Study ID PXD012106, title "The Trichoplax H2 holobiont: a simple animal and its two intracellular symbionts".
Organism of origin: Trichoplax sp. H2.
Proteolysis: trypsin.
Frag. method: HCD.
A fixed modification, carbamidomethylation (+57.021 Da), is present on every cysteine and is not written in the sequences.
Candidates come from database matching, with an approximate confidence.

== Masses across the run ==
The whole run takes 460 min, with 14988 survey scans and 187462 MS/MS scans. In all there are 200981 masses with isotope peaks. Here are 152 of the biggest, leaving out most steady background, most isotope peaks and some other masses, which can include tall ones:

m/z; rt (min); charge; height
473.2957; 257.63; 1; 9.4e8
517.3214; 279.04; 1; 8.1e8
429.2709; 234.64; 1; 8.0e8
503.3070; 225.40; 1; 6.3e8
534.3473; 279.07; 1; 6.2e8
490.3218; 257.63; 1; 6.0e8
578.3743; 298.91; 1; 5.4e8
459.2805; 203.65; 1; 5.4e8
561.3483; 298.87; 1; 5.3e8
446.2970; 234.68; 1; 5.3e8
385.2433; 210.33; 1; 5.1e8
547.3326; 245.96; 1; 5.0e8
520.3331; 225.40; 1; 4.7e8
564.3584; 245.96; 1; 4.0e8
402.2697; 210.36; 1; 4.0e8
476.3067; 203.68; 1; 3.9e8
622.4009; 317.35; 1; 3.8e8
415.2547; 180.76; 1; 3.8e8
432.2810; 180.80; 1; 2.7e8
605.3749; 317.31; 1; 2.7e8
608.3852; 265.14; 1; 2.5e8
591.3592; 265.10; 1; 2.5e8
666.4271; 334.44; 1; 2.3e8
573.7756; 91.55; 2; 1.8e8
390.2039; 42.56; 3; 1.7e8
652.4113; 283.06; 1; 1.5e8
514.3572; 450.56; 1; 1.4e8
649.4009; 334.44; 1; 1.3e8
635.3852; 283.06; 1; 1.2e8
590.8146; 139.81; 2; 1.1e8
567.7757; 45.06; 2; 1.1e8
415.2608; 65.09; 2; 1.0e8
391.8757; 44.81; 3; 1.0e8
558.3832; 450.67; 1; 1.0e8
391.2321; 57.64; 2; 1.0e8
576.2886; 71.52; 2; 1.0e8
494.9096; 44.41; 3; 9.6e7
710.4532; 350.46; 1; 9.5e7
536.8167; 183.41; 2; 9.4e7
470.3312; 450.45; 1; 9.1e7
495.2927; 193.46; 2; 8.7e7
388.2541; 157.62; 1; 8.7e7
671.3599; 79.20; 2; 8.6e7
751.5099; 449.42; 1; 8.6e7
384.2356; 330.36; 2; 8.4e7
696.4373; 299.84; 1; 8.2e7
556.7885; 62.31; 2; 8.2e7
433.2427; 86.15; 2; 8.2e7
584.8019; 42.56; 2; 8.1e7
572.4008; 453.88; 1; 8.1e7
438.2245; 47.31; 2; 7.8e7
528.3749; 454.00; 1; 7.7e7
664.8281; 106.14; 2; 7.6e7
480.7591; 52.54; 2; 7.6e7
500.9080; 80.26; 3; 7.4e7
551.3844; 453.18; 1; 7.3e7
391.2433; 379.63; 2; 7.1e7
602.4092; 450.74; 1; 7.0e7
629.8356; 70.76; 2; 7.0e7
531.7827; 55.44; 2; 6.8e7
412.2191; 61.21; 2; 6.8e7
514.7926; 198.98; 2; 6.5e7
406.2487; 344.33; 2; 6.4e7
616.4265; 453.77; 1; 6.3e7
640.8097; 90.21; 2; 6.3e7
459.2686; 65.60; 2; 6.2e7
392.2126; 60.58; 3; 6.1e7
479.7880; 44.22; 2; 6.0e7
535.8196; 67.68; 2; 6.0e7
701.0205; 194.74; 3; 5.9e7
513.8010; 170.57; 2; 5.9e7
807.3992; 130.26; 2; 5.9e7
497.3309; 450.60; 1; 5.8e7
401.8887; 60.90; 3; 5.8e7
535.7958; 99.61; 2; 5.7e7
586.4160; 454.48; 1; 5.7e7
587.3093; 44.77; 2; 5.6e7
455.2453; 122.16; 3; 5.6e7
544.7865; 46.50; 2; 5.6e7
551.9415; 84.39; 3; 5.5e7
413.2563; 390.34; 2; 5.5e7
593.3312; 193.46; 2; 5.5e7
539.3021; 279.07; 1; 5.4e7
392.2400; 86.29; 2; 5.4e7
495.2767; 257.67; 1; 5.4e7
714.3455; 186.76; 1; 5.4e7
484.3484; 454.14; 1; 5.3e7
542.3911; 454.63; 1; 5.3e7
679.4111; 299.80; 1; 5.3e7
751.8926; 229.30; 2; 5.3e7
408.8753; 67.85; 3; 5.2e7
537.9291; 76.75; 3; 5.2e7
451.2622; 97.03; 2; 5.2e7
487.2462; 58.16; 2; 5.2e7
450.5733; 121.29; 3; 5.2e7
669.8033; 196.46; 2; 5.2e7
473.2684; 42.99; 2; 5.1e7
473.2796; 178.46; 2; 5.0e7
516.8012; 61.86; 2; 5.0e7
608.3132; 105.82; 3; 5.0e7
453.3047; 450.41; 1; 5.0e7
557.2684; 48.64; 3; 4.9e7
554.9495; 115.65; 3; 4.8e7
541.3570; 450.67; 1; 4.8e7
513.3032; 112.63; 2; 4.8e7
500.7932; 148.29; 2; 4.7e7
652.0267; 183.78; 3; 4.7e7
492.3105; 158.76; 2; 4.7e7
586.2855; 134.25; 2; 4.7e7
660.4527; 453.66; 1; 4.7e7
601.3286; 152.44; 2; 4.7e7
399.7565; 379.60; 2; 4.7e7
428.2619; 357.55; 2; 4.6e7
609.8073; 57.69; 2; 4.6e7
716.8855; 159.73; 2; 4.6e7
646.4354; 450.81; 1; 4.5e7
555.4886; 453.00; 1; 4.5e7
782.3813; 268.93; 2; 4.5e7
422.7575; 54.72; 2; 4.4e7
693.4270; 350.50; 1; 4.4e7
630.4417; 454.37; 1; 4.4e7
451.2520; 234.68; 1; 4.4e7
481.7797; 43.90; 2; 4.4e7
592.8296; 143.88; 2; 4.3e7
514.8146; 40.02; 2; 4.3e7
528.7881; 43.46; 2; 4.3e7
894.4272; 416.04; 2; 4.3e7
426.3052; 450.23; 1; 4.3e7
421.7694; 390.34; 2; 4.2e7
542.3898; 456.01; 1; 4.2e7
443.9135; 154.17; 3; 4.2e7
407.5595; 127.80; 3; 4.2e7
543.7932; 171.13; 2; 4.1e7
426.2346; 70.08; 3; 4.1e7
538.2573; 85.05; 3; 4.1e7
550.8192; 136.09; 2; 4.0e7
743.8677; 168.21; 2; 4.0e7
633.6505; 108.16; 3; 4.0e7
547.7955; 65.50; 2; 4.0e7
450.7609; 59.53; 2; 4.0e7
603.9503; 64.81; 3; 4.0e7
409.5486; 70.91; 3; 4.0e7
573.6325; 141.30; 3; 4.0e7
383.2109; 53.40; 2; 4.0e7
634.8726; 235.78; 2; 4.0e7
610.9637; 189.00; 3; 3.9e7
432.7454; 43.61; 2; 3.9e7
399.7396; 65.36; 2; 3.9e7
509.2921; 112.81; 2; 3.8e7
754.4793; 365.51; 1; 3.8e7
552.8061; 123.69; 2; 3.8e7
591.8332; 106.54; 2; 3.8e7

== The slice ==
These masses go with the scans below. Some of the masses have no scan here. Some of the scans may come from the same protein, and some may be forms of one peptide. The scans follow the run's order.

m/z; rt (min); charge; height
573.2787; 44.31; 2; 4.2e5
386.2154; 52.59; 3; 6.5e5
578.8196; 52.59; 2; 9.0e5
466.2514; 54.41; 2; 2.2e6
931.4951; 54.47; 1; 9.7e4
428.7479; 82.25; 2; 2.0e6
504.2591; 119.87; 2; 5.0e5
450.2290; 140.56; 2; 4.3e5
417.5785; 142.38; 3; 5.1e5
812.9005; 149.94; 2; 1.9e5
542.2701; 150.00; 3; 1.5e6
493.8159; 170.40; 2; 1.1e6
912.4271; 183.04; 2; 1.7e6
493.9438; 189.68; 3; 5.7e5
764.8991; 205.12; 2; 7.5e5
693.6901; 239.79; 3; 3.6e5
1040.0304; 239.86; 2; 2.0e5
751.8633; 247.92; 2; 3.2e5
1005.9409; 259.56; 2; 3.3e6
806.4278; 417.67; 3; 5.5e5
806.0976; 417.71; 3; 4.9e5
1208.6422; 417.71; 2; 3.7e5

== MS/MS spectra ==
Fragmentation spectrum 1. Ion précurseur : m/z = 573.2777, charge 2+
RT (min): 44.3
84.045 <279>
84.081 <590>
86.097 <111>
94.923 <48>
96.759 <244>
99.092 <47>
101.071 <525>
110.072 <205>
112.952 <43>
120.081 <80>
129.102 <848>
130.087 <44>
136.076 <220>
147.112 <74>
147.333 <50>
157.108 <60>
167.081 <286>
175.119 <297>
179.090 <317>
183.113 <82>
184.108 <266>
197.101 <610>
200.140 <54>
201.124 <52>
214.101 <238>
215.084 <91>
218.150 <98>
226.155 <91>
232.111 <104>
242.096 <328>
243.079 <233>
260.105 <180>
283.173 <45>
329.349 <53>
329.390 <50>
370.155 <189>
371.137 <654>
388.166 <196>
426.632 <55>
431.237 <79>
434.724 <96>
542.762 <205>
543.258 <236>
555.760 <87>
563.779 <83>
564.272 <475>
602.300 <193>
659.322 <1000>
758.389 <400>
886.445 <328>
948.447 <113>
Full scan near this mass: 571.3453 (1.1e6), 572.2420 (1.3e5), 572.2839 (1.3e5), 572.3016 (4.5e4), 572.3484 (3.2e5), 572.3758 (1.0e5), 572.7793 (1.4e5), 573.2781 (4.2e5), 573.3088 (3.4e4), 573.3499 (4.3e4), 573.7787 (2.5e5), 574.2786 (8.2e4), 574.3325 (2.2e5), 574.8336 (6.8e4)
Call: QMQVGGNANAR
Certainty: firm
Annotated peaks: 175.119 (y1) | 431.237 (y4) | 602.300 (y6) | 659.322 (y7) | 758.389 (y8) | 886.445 (y9) | 260.105 (b2) | 388.166 (b3) | 157.108 (y1-H2O) | 242.096 (b2-H2O) | 243.079 (b2-NH3) | 370.155 (b3-H2O) | 371.137 (b3-NH3) | 101.071 (a1) | 232.111 (a2) | 564.272 (prec-H2O++) | 84.045 (immonium Q-NH3)

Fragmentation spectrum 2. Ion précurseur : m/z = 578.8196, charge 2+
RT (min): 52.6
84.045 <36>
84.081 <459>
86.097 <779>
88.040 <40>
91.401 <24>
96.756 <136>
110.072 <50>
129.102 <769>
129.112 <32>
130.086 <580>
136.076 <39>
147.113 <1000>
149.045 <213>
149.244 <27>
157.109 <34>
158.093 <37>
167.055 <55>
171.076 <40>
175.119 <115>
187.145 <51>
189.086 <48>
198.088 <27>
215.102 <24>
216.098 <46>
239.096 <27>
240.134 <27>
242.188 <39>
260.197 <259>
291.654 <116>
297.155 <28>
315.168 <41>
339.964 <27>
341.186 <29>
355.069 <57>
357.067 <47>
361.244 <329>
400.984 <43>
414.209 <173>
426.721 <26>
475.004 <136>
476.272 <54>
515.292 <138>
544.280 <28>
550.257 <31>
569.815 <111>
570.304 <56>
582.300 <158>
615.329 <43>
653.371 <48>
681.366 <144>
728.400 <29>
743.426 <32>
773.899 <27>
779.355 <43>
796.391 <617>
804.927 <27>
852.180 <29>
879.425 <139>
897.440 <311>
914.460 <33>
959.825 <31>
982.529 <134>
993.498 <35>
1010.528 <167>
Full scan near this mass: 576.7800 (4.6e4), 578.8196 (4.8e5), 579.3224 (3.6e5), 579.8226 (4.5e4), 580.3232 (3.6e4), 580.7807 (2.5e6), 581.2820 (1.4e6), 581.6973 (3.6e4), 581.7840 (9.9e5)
Call: REQPAVDTLK
Certainty: firm
Annotated peaks: 147.113 (y1) | 260.197 (y2) | 361.244 (y3) | 476.272 (y4) | 743.426 (y7) | 414.209 (b3) | 582.300 (b5) | 291.654 (b5++) | 681.366 (b6) | 341.186 (b6++) | 796.391 (b7) | 897.440 (b8) | 1010.528 (b9) | 129.102 (y1-H2O) | 130.086 (y1-NH3) | 242.188 (y2-H2O) | 982.529 (y9-H2O) | 879.425 (b8-H2O) | 993.498 (b9-NH3) | 129.112 (a1) | 653.371 (a6) | 569.815 (prec-H2O++) | 570.304 (prec-NH3++) | 215.102 (internal VD) | 297.155 (internal QPA) | 84.045 (immonium E-H2O) | 84.081 (immonium K-NH3) | 86.097 (immonium L/I) | 88.040 (immonium D)

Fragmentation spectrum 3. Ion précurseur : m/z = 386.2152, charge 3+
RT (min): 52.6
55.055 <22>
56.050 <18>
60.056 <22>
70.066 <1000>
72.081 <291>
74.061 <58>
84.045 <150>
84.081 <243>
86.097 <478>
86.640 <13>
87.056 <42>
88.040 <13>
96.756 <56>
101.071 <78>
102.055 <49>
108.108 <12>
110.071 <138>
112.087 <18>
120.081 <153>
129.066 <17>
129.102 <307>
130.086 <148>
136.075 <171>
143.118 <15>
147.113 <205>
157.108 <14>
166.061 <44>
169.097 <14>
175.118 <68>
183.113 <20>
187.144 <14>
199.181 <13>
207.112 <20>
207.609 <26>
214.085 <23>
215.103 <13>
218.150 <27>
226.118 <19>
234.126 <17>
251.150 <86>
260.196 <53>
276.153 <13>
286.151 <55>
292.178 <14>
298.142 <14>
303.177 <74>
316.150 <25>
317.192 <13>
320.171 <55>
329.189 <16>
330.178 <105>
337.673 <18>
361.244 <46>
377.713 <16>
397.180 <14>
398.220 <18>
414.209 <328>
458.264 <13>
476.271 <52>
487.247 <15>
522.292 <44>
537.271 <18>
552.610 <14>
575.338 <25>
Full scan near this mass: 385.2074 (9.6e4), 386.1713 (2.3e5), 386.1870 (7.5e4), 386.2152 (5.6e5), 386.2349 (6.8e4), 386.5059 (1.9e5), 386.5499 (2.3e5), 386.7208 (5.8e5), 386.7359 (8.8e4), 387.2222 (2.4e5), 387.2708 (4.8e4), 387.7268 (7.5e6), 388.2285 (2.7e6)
Same neutral mass as scan 2, at another charge and at about the same time. Shared peaks include scan 2's b3, y1, y2, y3 and y4.
Call: REQPAVDTLK
Certainty: firm
Annotated peaks: 147.113 (y1) | 74.061 (y1++) | 260.196 (y2) | 361.244 (y3) | 476.271 (y4) | 575.338 (y5) | 286.151 (b2) | 414.209 (b3) | 207.609 (b3++) | 129.102 (y1-H2O) | 130.086 (y1-NH3) | 458.264 (y4-H2O) | 397.180 (b3-NH3) | 169.097 (internal PA) | 215.103 (internal VD) | 226.118 (internal QP) | 316.150 (internal VDT) | 70.066 (immonium P) | 72.081 (immonium V) | 84.045 (immonium E-H2O) | 84.081 (immonium K-NH3) | 86.097 (immonium L/I) | 88.040 (immonium D) | 101.071 (immonium Q) | 102.055 (immonium E) | 112.087 (immonium R-NH3)

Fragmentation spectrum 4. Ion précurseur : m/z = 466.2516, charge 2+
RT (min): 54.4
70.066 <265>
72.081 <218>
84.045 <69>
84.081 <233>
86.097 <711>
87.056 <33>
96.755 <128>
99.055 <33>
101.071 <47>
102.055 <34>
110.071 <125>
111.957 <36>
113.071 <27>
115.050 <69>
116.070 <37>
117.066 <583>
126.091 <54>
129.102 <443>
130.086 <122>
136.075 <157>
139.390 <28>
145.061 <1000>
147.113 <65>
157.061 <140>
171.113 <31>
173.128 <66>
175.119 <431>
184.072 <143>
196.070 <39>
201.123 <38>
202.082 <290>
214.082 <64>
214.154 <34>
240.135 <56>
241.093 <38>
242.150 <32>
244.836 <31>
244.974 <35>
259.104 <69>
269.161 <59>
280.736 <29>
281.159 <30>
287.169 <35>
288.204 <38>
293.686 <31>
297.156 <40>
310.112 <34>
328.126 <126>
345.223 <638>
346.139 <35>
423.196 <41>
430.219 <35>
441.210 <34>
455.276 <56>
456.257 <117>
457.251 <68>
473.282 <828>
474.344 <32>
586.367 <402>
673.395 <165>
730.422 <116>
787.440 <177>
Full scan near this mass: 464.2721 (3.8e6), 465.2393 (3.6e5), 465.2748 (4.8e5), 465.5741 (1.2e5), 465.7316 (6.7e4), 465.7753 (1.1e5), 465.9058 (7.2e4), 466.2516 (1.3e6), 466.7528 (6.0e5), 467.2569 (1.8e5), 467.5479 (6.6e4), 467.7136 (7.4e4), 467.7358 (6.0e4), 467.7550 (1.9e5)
Call: SGGGSIQGIR
Certainty: firm
Annotated peaks: 175.119 (y1) | 288.204 (y2) | 345.223 (y3) | 473.282 (y4) | 586.367 (y5) | 293.686 (y5++) | 673.395 (y6) | 730.422 (y7) | 787.440 (y8) | 145.061 (b2) | 202.082 (b3) | 259.104 (b4) | 346.139 (b5) | 455.276 (y4-H2O) | 456.257 (y4-NH3) | 184.072 (b3-H2O) | 241.093 (b4-H2O) | 328.126 (b5-H2O) | 441.210 (b6-H2O) | 117.066 (a2) | 457.251 (prec-H2O++) | 87.056 (internal GG-CO) | 115.050 (internal GG) | 171.113 (internal GI) | 173.128 (internal SI-CO) | 201.123 (internal SI) | 214.154 (internal IQ-CO) | 242.150 (internal IQ) | 84.045 (immonium Q-NH3) | 86.097 (immonium L/I) | 101.071 (immonium Q)

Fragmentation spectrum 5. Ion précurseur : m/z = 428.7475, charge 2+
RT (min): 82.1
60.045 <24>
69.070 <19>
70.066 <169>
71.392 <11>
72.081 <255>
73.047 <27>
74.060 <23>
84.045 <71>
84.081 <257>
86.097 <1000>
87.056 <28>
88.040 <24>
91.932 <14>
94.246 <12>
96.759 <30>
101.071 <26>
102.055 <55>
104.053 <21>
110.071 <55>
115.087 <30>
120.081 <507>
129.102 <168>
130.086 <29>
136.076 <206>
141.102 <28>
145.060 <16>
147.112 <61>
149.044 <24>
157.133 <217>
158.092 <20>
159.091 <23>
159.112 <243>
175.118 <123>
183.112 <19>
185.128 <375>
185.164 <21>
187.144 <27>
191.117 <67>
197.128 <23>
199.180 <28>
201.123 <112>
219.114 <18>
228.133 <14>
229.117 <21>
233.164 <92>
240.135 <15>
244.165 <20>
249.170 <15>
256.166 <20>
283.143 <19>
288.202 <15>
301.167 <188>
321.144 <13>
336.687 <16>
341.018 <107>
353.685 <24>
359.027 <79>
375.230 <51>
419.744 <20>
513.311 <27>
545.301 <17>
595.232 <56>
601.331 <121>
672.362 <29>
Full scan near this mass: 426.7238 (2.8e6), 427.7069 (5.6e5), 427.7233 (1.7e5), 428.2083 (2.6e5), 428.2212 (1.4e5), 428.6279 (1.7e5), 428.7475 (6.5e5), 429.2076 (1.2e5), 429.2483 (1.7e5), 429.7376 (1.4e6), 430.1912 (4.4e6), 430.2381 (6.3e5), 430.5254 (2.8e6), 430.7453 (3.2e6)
Call: IAAPESLR
Certainty: firm
Annotated peaks: 175.118 (y1) | 288.202 (y2) | 375.230 (y3) | 601.331 (y5) | 301.167 (y5++) | 672.362 (y6) | 336.687 (y6++) | 185.128 (b2) | 256.166 (b3) | 158.092 (y1-NH3) | 157.133 (a2) | 419.744 (prec-H2O++) | 183.112 (internal SL-H2O) | 201.123 (internal SL) | 240.135 (internal AAP) | 60.045 (immonium S) | 70.066 (immonium P) | 84.045 (immonium E-H2O) | 86.097 (immonium L/I) | 102.055 (immonium E)

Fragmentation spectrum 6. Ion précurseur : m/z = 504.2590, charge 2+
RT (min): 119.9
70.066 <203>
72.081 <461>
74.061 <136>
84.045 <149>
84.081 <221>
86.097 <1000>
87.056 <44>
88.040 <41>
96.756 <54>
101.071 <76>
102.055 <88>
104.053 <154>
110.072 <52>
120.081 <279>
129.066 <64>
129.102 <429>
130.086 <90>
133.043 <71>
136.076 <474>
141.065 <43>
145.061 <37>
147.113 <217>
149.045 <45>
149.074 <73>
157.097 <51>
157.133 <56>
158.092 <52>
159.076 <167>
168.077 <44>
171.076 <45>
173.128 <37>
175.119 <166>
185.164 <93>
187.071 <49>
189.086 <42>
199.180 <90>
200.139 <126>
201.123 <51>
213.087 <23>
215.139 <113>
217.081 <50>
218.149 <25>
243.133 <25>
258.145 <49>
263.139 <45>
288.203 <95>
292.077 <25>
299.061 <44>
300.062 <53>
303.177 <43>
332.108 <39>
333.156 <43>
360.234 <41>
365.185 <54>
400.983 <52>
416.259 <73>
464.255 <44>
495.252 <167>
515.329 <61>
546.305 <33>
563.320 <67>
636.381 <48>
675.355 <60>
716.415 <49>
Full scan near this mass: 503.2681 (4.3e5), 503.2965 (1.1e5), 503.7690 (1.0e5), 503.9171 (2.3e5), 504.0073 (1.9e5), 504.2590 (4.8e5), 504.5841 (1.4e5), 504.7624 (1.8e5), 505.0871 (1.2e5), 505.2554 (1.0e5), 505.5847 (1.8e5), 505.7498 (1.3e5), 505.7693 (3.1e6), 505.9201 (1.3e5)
Call: QGFCVLQR
Certainty: good
Annotated peaks: 175.119 (y1) | 303.177 (y2) | 416.259 (y3) | 515.329 (y4) | 675.355 (y5) | 333.156 (b3) | 168.077 (b2-H2O) | 101.071 (a1) | 158.092 (a2) | 495.252 (prec-H2O++) | 72.081 (immonium V) | 84.045 (immonium Q-NH3) | 86.097 (immonium L/I) | 120.081 (immonium F) | 133.043 (immonium C(cam))

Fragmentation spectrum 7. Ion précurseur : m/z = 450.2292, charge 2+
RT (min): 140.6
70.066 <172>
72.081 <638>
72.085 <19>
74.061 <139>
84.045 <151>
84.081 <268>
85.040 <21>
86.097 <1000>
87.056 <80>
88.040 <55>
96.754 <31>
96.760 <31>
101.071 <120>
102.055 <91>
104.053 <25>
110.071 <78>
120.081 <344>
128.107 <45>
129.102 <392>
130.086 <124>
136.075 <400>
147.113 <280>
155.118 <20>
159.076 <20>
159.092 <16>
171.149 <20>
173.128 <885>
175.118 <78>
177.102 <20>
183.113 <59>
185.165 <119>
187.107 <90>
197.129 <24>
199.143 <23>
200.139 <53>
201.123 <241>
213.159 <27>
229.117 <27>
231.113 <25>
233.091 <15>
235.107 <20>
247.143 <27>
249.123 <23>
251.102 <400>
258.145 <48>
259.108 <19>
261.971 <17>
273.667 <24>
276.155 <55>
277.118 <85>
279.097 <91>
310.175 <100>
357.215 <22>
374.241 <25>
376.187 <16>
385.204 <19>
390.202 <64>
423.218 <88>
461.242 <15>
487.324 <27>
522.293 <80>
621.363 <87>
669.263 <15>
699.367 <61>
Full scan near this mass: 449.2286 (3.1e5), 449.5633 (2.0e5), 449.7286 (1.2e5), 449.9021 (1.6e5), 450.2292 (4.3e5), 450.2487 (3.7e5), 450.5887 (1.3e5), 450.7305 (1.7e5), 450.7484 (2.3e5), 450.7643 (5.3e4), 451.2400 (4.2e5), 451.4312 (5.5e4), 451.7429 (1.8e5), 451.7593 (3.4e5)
Call: DYVVFEK
Certainty: fair
Annotated peaks: 147.113 (y1) | 276.155 (y2) | 423.218 (y3) | 522.293 (y4) | 621.363 (y5) | 279.097 (b2) | 129.102 (y1-H2O) | 130.086 (y1-NH3) | 258.145 (y2-H2O) | 88.040 (a1) | 251.102 (a2) | 376.187 (internal VFE) | 72.081 (immonium V) | 84.045 (immonium E-H2O) | 84.081 (immonium K-NH3) | 102.055 (immonium E) | 120.081 (immonium F) | 136.075 (immonium Y)

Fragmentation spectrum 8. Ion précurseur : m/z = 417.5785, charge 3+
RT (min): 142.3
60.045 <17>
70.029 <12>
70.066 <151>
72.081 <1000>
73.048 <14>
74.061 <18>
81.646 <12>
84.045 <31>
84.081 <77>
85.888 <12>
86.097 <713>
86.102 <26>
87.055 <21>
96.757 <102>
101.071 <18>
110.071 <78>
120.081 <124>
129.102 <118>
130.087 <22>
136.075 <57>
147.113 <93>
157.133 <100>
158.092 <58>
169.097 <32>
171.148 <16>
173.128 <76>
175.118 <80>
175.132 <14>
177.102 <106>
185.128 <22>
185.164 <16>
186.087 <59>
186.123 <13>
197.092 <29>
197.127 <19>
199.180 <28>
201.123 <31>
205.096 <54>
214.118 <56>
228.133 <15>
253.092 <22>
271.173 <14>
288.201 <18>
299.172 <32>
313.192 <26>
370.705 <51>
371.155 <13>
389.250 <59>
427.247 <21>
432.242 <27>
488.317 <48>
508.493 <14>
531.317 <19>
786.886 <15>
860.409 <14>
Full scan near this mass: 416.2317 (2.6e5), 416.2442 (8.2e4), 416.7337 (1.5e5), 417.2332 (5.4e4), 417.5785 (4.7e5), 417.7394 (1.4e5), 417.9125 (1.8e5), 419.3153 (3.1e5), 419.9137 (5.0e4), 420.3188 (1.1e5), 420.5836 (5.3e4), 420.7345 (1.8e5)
Call: VNALIDHVITR
Certainty: firm
Annotated peaks: 175.118 (y1) | 389.250 (y3) | 488.317 (y4) | 313.192 (y5++) | 370.705 (y6++) | 427.247 (y7++) | 214.118 (b2) | 158.092 (y1-NH3) | 197.092 (b2-NH3) | 186.123 (a2) | 157.133 (internal AL-CO) | 185.128 (internal AL) | 186.087 (internal NA) | 253.092 (internal DH) | 299.172 (internal NAL) | 72.081 (immonium V) | 74.061 (immonium T) | 86.097 (immonium L/I) | 87.055 (immonium N) | 110.071 (immonium H)

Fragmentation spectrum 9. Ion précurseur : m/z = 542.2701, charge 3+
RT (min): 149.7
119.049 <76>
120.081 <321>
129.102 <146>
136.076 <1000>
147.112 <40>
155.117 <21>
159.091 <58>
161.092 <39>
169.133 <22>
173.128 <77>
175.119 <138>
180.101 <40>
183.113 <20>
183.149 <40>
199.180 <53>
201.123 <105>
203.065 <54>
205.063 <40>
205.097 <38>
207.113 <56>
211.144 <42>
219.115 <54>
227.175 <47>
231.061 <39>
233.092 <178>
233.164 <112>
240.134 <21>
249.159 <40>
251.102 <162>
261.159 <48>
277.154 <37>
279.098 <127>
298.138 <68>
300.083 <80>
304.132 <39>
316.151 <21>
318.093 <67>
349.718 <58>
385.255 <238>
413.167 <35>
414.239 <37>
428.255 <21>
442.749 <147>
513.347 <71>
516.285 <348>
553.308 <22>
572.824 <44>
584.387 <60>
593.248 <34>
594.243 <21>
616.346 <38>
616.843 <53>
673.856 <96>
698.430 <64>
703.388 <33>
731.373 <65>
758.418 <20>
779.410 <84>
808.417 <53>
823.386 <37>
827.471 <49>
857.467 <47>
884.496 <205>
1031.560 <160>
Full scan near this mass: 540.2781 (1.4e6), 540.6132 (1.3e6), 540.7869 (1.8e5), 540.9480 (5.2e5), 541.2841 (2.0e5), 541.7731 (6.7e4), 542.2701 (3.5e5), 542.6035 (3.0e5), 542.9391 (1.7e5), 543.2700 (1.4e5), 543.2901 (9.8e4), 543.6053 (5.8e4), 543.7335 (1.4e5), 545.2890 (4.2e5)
Call: YDDSIFGENAKPIR
Certainty: firm
Annotated peaks: 175.119 (y1) | 385.255 (y3) | 513.347 (y4) | 584.387 (y5) | 698.430 (y6) | 349.718 (y6++) | 827.471 (y7) | 414.239 (y7++) | 884.496 (y8) | 442.749 (y8++) | 1031.560 (y9) | 516.285 (y9++) | 572.824 (y10++) | 616.346 (y11++) | 673.856 (y12++) | 731.373 (y13++) | 279.098 (b2) | 594.243 (b5) | 251.102 (a2) | 173.128 (internal SI-CO) | 183.113 (internal SI-H2O) | 183.149 (internal PI-CO) | 201.123 (internal SI) | 203.065 (internal DS) | 205.097 (internal FG) | 211.144 (internal PI) | 231.061 (internal DD) | 233.164 (internal IF-CO) | 261.159 (internal IF) | 298.138 (internal DSI-H2O) | 300.083 (internal DDS-H2O) | 316.151 (internal DSI) | 318.093 (internal DDS) | 120.081 (immonium F) | 136.076 (immonium Y) | 616.843 (y11++ 13C)

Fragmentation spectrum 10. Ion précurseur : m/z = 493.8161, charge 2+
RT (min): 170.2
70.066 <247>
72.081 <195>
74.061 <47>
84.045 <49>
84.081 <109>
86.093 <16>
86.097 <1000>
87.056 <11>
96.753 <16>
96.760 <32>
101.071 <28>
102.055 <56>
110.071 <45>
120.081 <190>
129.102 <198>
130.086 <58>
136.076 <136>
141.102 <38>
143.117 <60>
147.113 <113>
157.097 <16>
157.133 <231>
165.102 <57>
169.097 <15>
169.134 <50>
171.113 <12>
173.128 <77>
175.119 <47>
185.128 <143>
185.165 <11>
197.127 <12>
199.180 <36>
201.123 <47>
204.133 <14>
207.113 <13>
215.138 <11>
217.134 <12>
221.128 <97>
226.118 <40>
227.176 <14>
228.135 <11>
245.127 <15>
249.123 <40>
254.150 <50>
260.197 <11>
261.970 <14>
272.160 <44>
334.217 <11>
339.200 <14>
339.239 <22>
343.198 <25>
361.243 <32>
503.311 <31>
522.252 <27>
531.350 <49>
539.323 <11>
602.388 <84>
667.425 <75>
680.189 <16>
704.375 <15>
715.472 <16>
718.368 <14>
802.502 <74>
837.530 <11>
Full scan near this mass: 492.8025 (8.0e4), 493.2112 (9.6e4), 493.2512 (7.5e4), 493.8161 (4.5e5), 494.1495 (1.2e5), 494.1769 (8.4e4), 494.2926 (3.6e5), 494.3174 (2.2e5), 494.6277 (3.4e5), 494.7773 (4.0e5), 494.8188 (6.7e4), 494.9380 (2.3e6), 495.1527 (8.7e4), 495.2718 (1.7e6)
Call: LASLAAVTLK
Certainty: firm
Annotated peaks: 147.113 (y1) | 260.197 (y2) | 361.243 (y3) | 531.350 (y5) | 602.388 (y6) | 715.472 (y7) | 802.502 (y8) | 185.128 (b2) | 272.160 (b3) | 129.102 (y1-H2O) | 130.086 (y1-NH3) | 254.150 (b3-H2O) | 157.133 (a2) | 143.117 (internal AV-CO) | 171.113 (internal AV) | 173.128 (internal SL-CO) | 197.127 (internal TL-H2O) | 201.123 (internal SL) | 215.138 (internal TL) | 343.198 (internal ASLA) | 72.081 (immonium V) | 74.061 (immonium T) | 84.081 (immonium K-NH3) | 86.097 (immonium L/I)

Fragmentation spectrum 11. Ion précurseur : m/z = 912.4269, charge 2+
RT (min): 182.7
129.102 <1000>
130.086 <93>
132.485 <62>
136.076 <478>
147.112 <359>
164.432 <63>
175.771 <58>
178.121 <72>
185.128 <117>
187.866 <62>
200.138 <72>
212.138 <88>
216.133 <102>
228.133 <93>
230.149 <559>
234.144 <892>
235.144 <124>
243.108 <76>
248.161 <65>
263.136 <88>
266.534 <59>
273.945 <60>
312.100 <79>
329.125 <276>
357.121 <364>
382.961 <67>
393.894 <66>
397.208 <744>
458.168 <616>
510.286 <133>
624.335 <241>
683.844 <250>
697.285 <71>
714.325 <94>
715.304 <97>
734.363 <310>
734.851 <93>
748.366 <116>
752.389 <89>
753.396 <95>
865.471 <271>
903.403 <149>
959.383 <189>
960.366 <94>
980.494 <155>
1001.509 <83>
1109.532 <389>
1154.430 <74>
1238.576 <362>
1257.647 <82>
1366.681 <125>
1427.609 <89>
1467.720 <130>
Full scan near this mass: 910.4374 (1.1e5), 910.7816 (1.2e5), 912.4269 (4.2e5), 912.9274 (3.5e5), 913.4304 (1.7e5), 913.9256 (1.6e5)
Call: no confident match

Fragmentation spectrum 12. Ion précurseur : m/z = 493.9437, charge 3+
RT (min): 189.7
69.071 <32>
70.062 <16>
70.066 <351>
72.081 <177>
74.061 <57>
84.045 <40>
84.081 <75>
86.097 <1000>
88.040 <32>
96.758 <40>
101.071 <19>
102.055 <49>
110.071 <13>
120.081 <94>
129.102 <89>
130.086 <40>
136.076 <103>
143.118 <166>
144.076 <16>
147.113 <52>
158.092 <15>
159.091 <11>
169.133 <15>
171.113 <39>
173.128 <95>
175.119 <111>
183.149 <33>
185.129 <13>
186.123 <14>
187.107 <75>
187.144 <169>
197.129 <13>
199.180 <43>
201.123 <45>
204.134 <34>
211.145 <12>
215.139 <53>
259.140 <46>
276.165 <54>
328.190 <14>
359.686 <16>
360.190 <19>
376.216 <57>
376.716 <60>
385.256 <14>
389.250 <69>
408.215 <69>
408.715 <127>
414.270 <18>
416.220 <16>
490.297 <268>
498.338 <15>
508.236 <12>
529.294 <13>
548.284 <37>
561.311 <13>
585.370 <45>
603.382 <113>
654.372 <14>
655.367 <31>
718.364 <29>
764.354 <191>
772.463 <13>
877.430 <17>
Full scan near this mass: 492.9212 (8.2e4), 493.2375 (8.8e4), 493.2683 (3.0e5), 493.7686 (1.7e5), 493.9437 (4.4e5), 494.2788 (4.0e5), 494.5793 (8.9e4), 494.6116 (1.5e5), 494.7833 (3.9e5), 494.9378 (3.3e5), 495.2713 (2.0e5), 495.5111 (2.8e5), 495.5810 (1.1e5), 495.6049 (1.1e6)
Call: IRYDTDILTITR
Certainty: firm
Annotated peaks: 175.119 (y1) | 276.165 (y2) | 389.250 (y3) | 490.297 (y4) | 603.382 (y5) | 548.284 (b4) | 764.354 (b6) | 877.430 (b7) | 158.092 (y1-NH3) | 259.140 (y2-NH3) | 186.123 (y3-H2O++) | 585.370 (y5-H2O) | 187.144 (internal LT-CO) | 197.129 (internal LT-H2O) | 215.139 (internal LT) | 74.061 (immonium T) | 86.097 (immonium L/I) | 88.040 (immonium D) | 136.076 (immonium Y)

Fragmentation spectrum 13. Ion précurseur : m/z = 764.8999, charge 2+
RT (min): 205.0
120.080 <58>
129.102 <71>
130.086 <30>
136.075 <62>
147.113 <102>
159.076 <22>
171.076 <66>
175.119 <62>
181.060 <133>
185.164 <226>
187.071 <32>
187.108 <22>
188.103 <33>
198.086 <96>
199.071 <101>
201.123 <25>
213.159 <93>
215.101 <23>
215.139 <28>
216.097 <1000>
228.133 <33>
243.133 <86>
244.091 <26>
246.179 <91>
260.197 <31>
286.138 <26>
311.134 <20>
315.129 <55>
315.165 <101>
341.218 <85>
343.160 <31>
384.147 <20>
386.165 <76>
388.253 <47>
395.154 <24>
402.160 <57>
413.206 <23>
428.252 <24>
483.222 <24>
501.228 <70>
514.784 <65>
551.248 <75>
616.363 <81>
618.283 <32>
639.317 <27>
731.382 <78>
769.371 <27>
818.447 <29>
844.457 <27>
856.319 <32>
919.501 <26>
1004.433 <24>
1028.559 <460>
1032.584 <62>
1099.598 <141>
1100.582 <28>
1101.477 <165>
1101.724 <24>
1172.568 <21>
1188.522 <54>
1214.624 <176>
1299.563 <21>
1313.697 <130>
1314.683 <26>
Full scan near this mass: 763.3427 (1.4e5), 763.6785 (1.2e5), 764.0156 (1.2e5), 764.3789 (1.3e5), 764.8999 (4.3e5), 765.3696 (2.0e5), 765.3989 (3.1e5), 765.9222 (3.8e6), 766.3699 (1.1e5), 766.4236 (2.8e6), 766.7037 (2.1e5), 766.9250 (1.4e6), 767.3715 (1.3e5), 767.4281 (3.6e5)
Call: SQVDAPSIDLDQIK
Certainty: firm
Annotated peaks: 147.113 (y1) | 260.197 (y2) | 388.253 (y3) | 616.363 (y5) | 1028.559 (y9) | 514.784 (y9++) | 1099.598 (y10) | 1214.624 (y11) | 1313.697 (y12) | 216.097 (b2) | 315.165 (b3) | 501.228 (b5) | 129.102 (y1-H2O) | 130.086 (y1-NH3) | 198.086 (b2-H2O) | 199.071 (b2-NH3) | 483.222 (b5-H2O) | 188.103 (a2) | 159.076 (internal DA-CO) | 187.071 (internal DA) | 187.108 (internal VD-CO) | 201.123 (internal SI) | 215.101 (internal VD) | 228.133 (internal QV) | 244.091 (internal DQ) | 286.138 (internal VDA) | 343.160 (internal QVD)

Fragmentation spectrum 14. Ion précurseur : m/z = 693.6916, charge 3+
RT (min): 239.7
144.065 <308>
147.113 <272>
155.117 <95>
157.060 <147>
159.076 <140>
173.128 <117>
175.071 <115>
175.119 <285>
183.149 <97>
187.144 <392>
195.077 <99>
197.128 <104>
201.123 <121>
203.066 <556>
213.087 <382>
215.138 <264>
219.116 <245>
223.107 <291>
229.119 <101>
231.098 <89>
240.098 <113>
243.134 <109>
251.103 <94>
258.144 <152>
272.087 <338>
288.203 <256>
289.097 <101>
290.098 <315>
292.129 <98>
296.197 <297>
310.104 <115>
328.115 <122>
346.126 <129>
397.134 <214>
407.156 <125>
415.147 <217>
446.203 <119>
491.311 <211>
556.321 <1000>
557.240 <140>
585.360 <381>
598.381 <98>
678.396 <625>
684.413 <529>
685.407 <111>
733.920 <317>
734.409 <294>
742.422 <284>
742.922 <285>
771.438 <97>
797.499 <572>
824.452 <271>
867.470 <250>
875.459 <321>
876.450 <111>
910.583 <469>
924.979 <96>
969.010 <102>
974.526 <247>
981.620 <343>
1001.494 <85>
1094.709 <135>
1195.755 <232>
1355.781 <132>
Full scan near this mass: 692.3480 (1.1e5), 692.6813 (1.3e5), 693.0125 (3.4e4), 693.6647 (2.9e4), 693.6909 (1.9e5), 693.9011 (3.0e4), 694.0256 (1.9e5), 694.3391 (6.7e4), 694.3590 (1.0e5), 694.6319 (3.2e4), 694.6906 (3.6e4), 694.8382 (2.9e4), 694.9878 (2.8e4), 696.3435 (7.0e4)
Call: (ac)-TSDSYQCTLAIIKPNAVR
Certainty: firm
Annotated peaks: 175.119 (y1) | 556.321 (y5) | 684.413 (y6) | 797.499 (y7) | 910.583 (y8) | 981.620 (y9) | 491.311 (y9++) | 1094.709 (y10) | 1195.755 (y11) | 598.381 (y11++) | 1355.781 (y12) | 678.396 (y12++) | 742.422 (y13++) | 867.470 (y15++) | 924.979 (y16++) | 144.065 (b1) | 231.098 (b2) | 346.126 (b3) | 733.920 (y13-NH3++) | 213.087 (b2-H2O) | 328.115 (b3-H2O) | 415.147 (b4-H2O) | 175.071 (internal SD-CO) | 187.144 (internal TL-CO) | 197.128 (internal TL-H2O) | 203.066 (internal SD) | 215.138 (internal TL) | 223.107 (internal SY-CO) | 251.103 (internal SY) | 272.087 (internal SDS-H2O) | 289.097 (internal QC) | 290.098 (internal SDS) | 292.129 (internal YQ) | 742.922 (y13++ 13C)

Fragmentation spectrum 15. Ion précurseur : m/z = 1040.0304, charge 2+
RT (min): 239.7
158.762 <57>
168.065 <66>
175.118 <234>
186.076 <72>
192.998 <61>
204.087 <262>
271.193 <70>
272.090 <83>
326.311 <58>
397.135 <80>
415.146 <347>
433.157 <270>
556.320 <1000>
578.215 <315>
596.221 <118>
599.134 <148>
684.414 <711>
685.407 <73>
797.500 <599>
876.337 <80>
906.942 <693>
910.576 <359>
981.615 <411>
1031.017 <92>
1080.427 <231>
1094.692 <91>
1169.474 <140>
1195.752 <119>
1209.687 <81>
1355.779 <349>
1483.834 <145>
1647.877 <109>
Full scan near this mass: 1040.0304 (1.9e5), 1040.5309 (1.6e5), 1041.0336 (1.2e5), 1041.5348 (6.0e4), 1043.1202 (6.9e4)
Same neutral mass as scan 14, in a different charge state and at about the same time. Shared peaks include scan 14's y5, y6, y7, y8, y9, y10, y11 and y12.
Call: (ac)-TSDSYQCTLAIIKPNAVR
Certainty: firm
Annotated peaks: 175.118 (y1) | 556.320 (y5) | 684.414 (y6) | 797.500 (y7) | 910.576 (y8) | 981.615 (y9) | 1094.692 (y10) | 1195.752 (y11) | 1355.779 (y12) | 1483.834 (y13) | 433.157 (b4) | 596.221 (b5) | 1169.474 (b10) | 415.146 (b4-H2O) | 578.215 (b5-H2O) | 1080.427 (b9-H2O) | 1031.017 (prec-H2O++)

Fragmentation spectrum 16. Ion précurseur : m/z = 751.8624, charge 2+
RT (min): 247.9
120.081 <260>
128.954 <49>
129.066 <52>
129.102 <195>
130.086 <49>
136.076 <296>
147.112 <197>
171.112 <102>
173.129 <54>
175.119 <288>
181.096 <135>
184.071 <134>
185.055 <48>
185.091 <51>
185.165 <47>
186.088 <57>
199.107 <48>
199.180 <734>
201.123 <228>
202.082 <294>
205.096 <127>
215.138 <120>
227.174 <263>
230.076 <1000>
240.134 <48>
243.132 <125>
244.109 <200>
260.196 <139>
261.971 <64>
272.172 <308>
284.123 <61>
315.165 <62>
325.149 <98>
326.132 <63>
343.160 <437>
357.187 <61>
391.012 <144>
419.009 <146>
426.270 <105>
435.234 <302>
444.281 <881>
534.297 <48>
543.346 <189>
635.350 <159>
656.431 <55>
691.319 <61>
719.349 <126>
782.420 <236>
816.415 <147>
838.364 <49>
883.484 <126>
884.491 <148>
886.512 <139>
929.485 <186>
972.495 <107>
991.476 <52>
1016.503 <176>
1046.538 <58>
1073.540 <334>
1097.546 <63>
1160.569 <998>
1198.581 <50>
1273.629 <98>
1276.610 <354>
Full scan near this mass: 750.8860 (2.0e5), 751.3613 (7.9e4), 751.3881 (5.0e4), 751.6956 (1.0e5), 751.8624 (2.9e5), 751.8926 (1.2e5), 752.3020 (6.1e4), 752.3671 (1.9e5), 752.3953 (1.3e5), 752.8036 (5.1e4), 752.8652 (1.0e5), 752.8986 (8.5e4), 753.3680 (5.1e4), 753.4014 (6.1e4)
Call: NDISGSFFTVYPR
Certainty: good
Annotated peaks: 175.119 (y1) | 272.172 (y2) | 435.234 (y3) | 534.297 (y4) | 635.350 (y5) | 782.420 (y6) | 929.485 (y7) | 1073.540 (y9) | 1160.569 (y10) | 230.076 (b2) | 343.160 (b3) | 325.149 (b3-H2O) | 326.132 (b3-NH3) | 202.082 (a2) | 315.165 (a3) | 173.129 (internal IS-CO) | 201.123 (internal IS) | 120.081 (immonium F) | 136.076 (immonium Y)
Likely co-fragmented peptide: ILDDCTEIVPSLK (2+, m/z 751.89): 147.112 (y1) | 227.174 (b2) | 260.196 (y2) | 444.281 (y4) | 543.346 (y5) | 656.431 (y6) | 1276.610 (y11)

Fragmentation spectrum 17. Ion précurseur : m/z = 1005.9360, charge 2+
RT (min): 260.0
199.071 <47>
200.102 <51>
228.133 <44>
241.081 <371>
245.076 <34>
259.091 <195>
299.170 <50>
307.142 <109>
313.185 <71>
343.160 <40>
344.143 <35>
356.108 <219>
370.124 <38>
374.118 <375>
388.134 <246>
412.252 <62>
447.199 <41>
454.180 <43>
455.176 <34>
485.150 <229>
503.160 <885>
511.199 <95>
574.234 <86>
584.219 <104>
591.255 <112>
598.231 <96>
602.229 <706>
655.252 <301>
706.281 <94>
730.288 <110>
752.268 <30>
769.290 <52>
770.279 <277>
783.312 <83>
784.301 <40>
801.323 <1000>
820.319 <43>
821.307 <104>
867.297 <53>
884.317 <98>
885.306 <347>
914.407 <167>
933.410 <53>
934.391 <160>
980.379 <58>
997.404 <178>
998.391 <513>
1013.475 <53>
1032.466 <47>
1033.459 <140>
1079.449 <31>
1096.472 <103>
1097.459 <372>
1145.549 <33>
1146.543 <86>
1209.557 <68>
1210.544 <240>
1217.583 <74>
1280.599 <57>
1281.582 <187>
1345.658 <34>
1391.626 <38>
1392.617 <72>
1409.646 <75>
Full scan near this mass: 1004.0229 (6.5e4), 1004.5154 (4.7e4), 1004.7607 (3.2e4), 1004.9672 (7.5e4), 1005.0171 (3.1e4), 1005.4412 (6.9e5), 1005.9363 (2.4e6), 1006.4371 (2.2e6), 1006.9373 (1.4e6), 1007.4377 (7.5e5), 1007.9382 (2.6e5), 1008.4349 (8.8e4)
Call: unknown

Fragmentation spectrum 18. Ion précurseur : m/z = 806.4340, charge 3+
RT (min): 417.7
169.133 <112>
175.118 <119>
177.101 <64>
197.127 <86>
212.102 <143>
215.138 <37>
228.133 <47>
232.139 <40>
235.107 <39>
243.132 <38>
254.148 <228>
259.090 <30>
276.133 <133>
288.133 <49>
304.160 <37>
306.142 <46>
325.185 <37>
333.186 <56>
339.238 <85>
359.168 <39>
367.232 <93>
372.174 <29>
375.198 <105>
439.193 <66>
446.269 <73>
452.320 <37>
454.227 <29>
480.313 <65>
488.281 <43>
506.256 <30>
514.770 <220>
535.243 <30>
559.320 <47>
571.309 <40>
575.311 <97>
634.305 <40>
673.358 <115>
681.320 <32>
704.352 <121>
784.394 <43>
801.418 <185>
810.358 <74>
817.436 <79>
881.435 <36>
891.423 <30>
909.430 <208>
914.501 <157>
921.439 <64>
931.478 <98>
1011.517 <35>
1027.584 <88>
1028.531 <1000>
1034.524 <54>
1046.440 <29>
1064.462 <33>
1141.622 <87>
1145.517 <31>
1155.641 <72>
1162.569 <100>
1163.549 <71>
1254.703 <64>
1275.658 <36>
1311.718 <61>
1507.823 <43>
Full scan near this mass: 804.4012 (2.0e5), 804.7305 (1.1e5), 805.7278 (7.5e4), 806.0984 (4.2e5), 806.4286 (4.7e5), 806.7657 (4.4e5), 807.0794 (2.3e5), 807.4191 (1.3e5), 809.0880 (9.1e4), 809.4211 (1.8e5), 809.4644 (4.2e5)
Call: FQYLEEVPVGLLPNLEELTGR selected as M+1
Certainty: firm
Annotated peaks: 175.118 (y1) | 232.139 (y2) | 333.186 (y3) | 446.269 (y4) | 575.311 (y5) | 704.352 (y6) | 817.436 (y7) | 931.478 (y8) | 1028.531 (y9) | 514.770 (y9++) | 1141.622 (y10) | 571.309 (y10++) | 1254.703 (y11) | 1311.718 (y12) | 276.133 (b2) | 439.193 (b3) | 681.320 (b5) | 810.358 (b6) | 909.430 (b7) | 1162.569 (b10) | 1275.658 (b11) | 506.256 (y9-NH3++) | 891.423 (b7-H2O) | 881.435 (a7) | 169.133 (internal VP-CO) | 197.127 (internal VP) | 212.102 (internal PN) | 215.138 (internal LT) | 228.133 (internal NL) | 243.132 (internal LE) | 254.148 (internal PVG) | 259.090 (internal EE) | 325.185 (internal LPN) | 367.232 (internal PVGL) | 372.174 (internal LEE) | 454.227 (internal PNLE) | 480.313 (internal PVGLL)

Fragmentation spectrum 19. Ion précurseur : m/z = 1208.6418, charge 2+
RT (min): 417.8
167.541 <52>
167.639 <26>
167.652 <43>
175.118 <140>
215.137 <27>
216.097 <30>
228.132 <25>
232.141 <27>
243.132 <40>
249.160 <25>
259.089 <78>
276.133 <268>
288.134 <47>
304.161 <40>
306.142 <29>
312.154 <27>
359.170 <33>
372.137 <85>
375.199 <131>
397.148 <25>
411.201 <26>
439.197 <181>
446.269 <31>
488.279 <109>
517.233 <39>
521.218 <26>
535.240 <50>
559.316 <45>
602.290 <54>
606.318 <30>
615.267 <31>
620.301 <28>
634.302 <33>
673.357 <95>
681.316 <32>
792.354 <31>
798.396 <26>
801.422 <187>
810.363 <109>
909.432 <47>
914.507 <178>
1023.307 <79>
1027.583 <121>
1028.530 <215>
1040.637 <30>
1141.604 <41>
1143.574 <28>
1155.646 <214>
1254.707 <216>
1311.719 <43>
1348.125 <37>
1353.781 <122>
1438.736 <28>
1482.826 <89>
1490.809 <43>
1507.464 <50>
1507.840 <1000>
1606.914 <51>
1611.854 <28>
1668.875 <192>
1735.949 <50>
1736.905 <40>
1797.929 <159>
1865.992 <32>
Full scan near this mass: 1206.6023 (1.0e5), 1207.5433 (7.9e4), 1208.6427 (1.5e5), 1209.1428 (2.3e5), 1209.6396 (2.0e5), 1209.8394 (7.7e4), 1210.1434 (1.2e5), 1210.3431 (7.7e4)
Call: FQYLEEVPVGLLPNLEELTGR
Certainty: firm
Annotated peaks: 175.118 (y1) | 232.141 (y2) | 446.269 (y4) | 1028.530 (y9) | 1141.604 (y10) | 1254.707 (y11) | 1311.719 (y12) | 1507.840 (y14) | 1606.914 (y15) | 1735.949 (y16) | 276.133 (b2) | 439.197 (b3) | 681.316 (b5) | 810.363 (b6) | 909.432 (b7) | 1490.809 (y14-NH3) | 792.354 (b6-H2O) | 411.201 (a3) | 215.137 (internal LT) | 228.132 (internal NL) | 243.132 (internal LE) | 259.089 (internal EE) | 535.240 (internal YLEE)
Likely co-fragmented peptide: GFTASGVEGEEVVQLLQNALAER (2+, m/z 1209.12): 304.161 (y2) | 306.142 (b3) | 375.199 (y3) | 488.279 (y4) | 559.316 (y5) | 620.301 (b7) | 673.357 (y6) | 801.422 (y7) | 914.507 (y8) | 1027.583 (y9) | 1155.646 (y10) | 1353.781 (y12) | 1482.826 (y13) | 1611.854 (y14) | 1668.875 (y15) | 1797.929 (y16)

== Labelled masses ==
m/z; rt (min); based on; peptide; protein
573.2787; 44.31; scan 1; QMQVGGNANAR; Arf-GAP domain-containing protein (B3SC19)
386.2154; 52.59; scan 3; REQPAVDTLK; Arf-GAP domain-containing protein (B3SC19)
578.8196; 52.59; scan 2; REQPAVDTLK; Arf-GAP domain-containing protein (B3SC19)
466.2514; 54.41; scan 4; SGGGSIQGIR; FAD/NAD(P)-binding domain-containing protein (B3S8E7)
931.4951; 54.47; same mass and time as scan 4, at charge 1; SGGGSIQGIR; FAD/NAD(P)-binding domain-containing protein (B3S8E7)
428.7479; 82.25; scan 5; IAAPESLR; Nucleoside diphosphate kinase homolog 5 (B3RY67)
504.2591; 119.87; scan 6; QGFCVLQR; Nucleoside diphosphate kinase homolog 5 (B3RY67)
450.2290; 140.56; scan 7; DYVVFEK (uncertain); FAD/NAD(P)-binding domain-containing protein (B3S8E7), if the peptide is right
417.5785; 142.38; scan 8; VNALIDHVITR; FAD/NAD(P)-binding domain-containing protein (B3S8E7)
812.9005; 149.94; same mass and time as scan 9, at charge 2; YDDSIFGENAKPIR; FAD/NAD(P)-binding domain-containing protein (B3S8E7)
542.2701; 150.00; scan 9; YDDSIFGENAKPIR; FAD/NAD(P)-binding domain-containing protein (B3S8E7)
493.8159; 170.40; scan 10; LASLAAVTLK; Arf-GAP domain-containing protein (B3SC19)
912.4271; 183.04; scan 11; unknown; -
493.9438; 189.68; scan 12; IRYDTDILTITR; FAD/NAD(P)-binding domain-containing protein (B3S8E7)
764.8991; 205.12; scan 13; SQVDAPSIDLDQIK; Arf-GAP domain-containing protein (B3SC19)
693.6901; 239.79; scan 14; (ac)-TSDSYQCTLAIIKPNAVR; Nucleoside diphosphate kinase homolog 5 (B3RY67)
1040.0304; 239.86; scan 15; (ac)-TSDSYQCTLAIIKPNAVR; Nucleoside diphosphate kinase homolog 5 (B3RY67)
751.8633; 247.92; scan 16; NDISGSFFTVYPR; FAD/NAD(P)-binding domain-containing protein (B3S8E7)
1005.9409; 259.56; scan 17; unknown; -
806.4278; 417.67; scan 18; FQYLEEVPVGLLPNLEELTGR selected as M+1; FAD/NAD(P)-binding domain-containing protein (B3S8E7)
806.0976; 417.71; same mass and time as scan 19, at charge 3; FQYLEEVPVGLLPNLEELTGR; FAD/NAD(P)-binding domain-containing protein (B3S8E7)
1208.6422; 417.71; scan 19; FQYLEEVPVGLLPNLEELTGR; FAD/NAD(P)-binding domain-containing protein (B3S8E7)

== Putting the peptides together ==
- Scans 1, 2, 3, 10 and 13: 4 peptides of Arf-GAP domain-containing protein (TRIADDRAFT_64381, B3SC19, Trichoplax adhaerens). These scans cover residues 80-90, 119-128, 191-200 and 476-489 of its 569 residues.
- Scans 4, 8, 9, 12, 16, 18 and 19: 6 peptides of FAD/NAD(P)-binding domain-containing protein (TRIADDRAFT_31061, B3S8E7, Trichoplax adhaerens). These scans cover residues 63-75, 141-152, 327-340, 378-387, 413-423 and 449-469 of its 600 residues. Scan 7 may belong here too.
- Scans 5, 6, 14 and 15: 3 peptides of Nucleoside diphosphate kinase homolog 5 (TRIADDRAFT_50304, B3RY67, Trichoplax adhaerens). These scans cover residues 2-19, 31-38 and 101-108 of its 200 residues.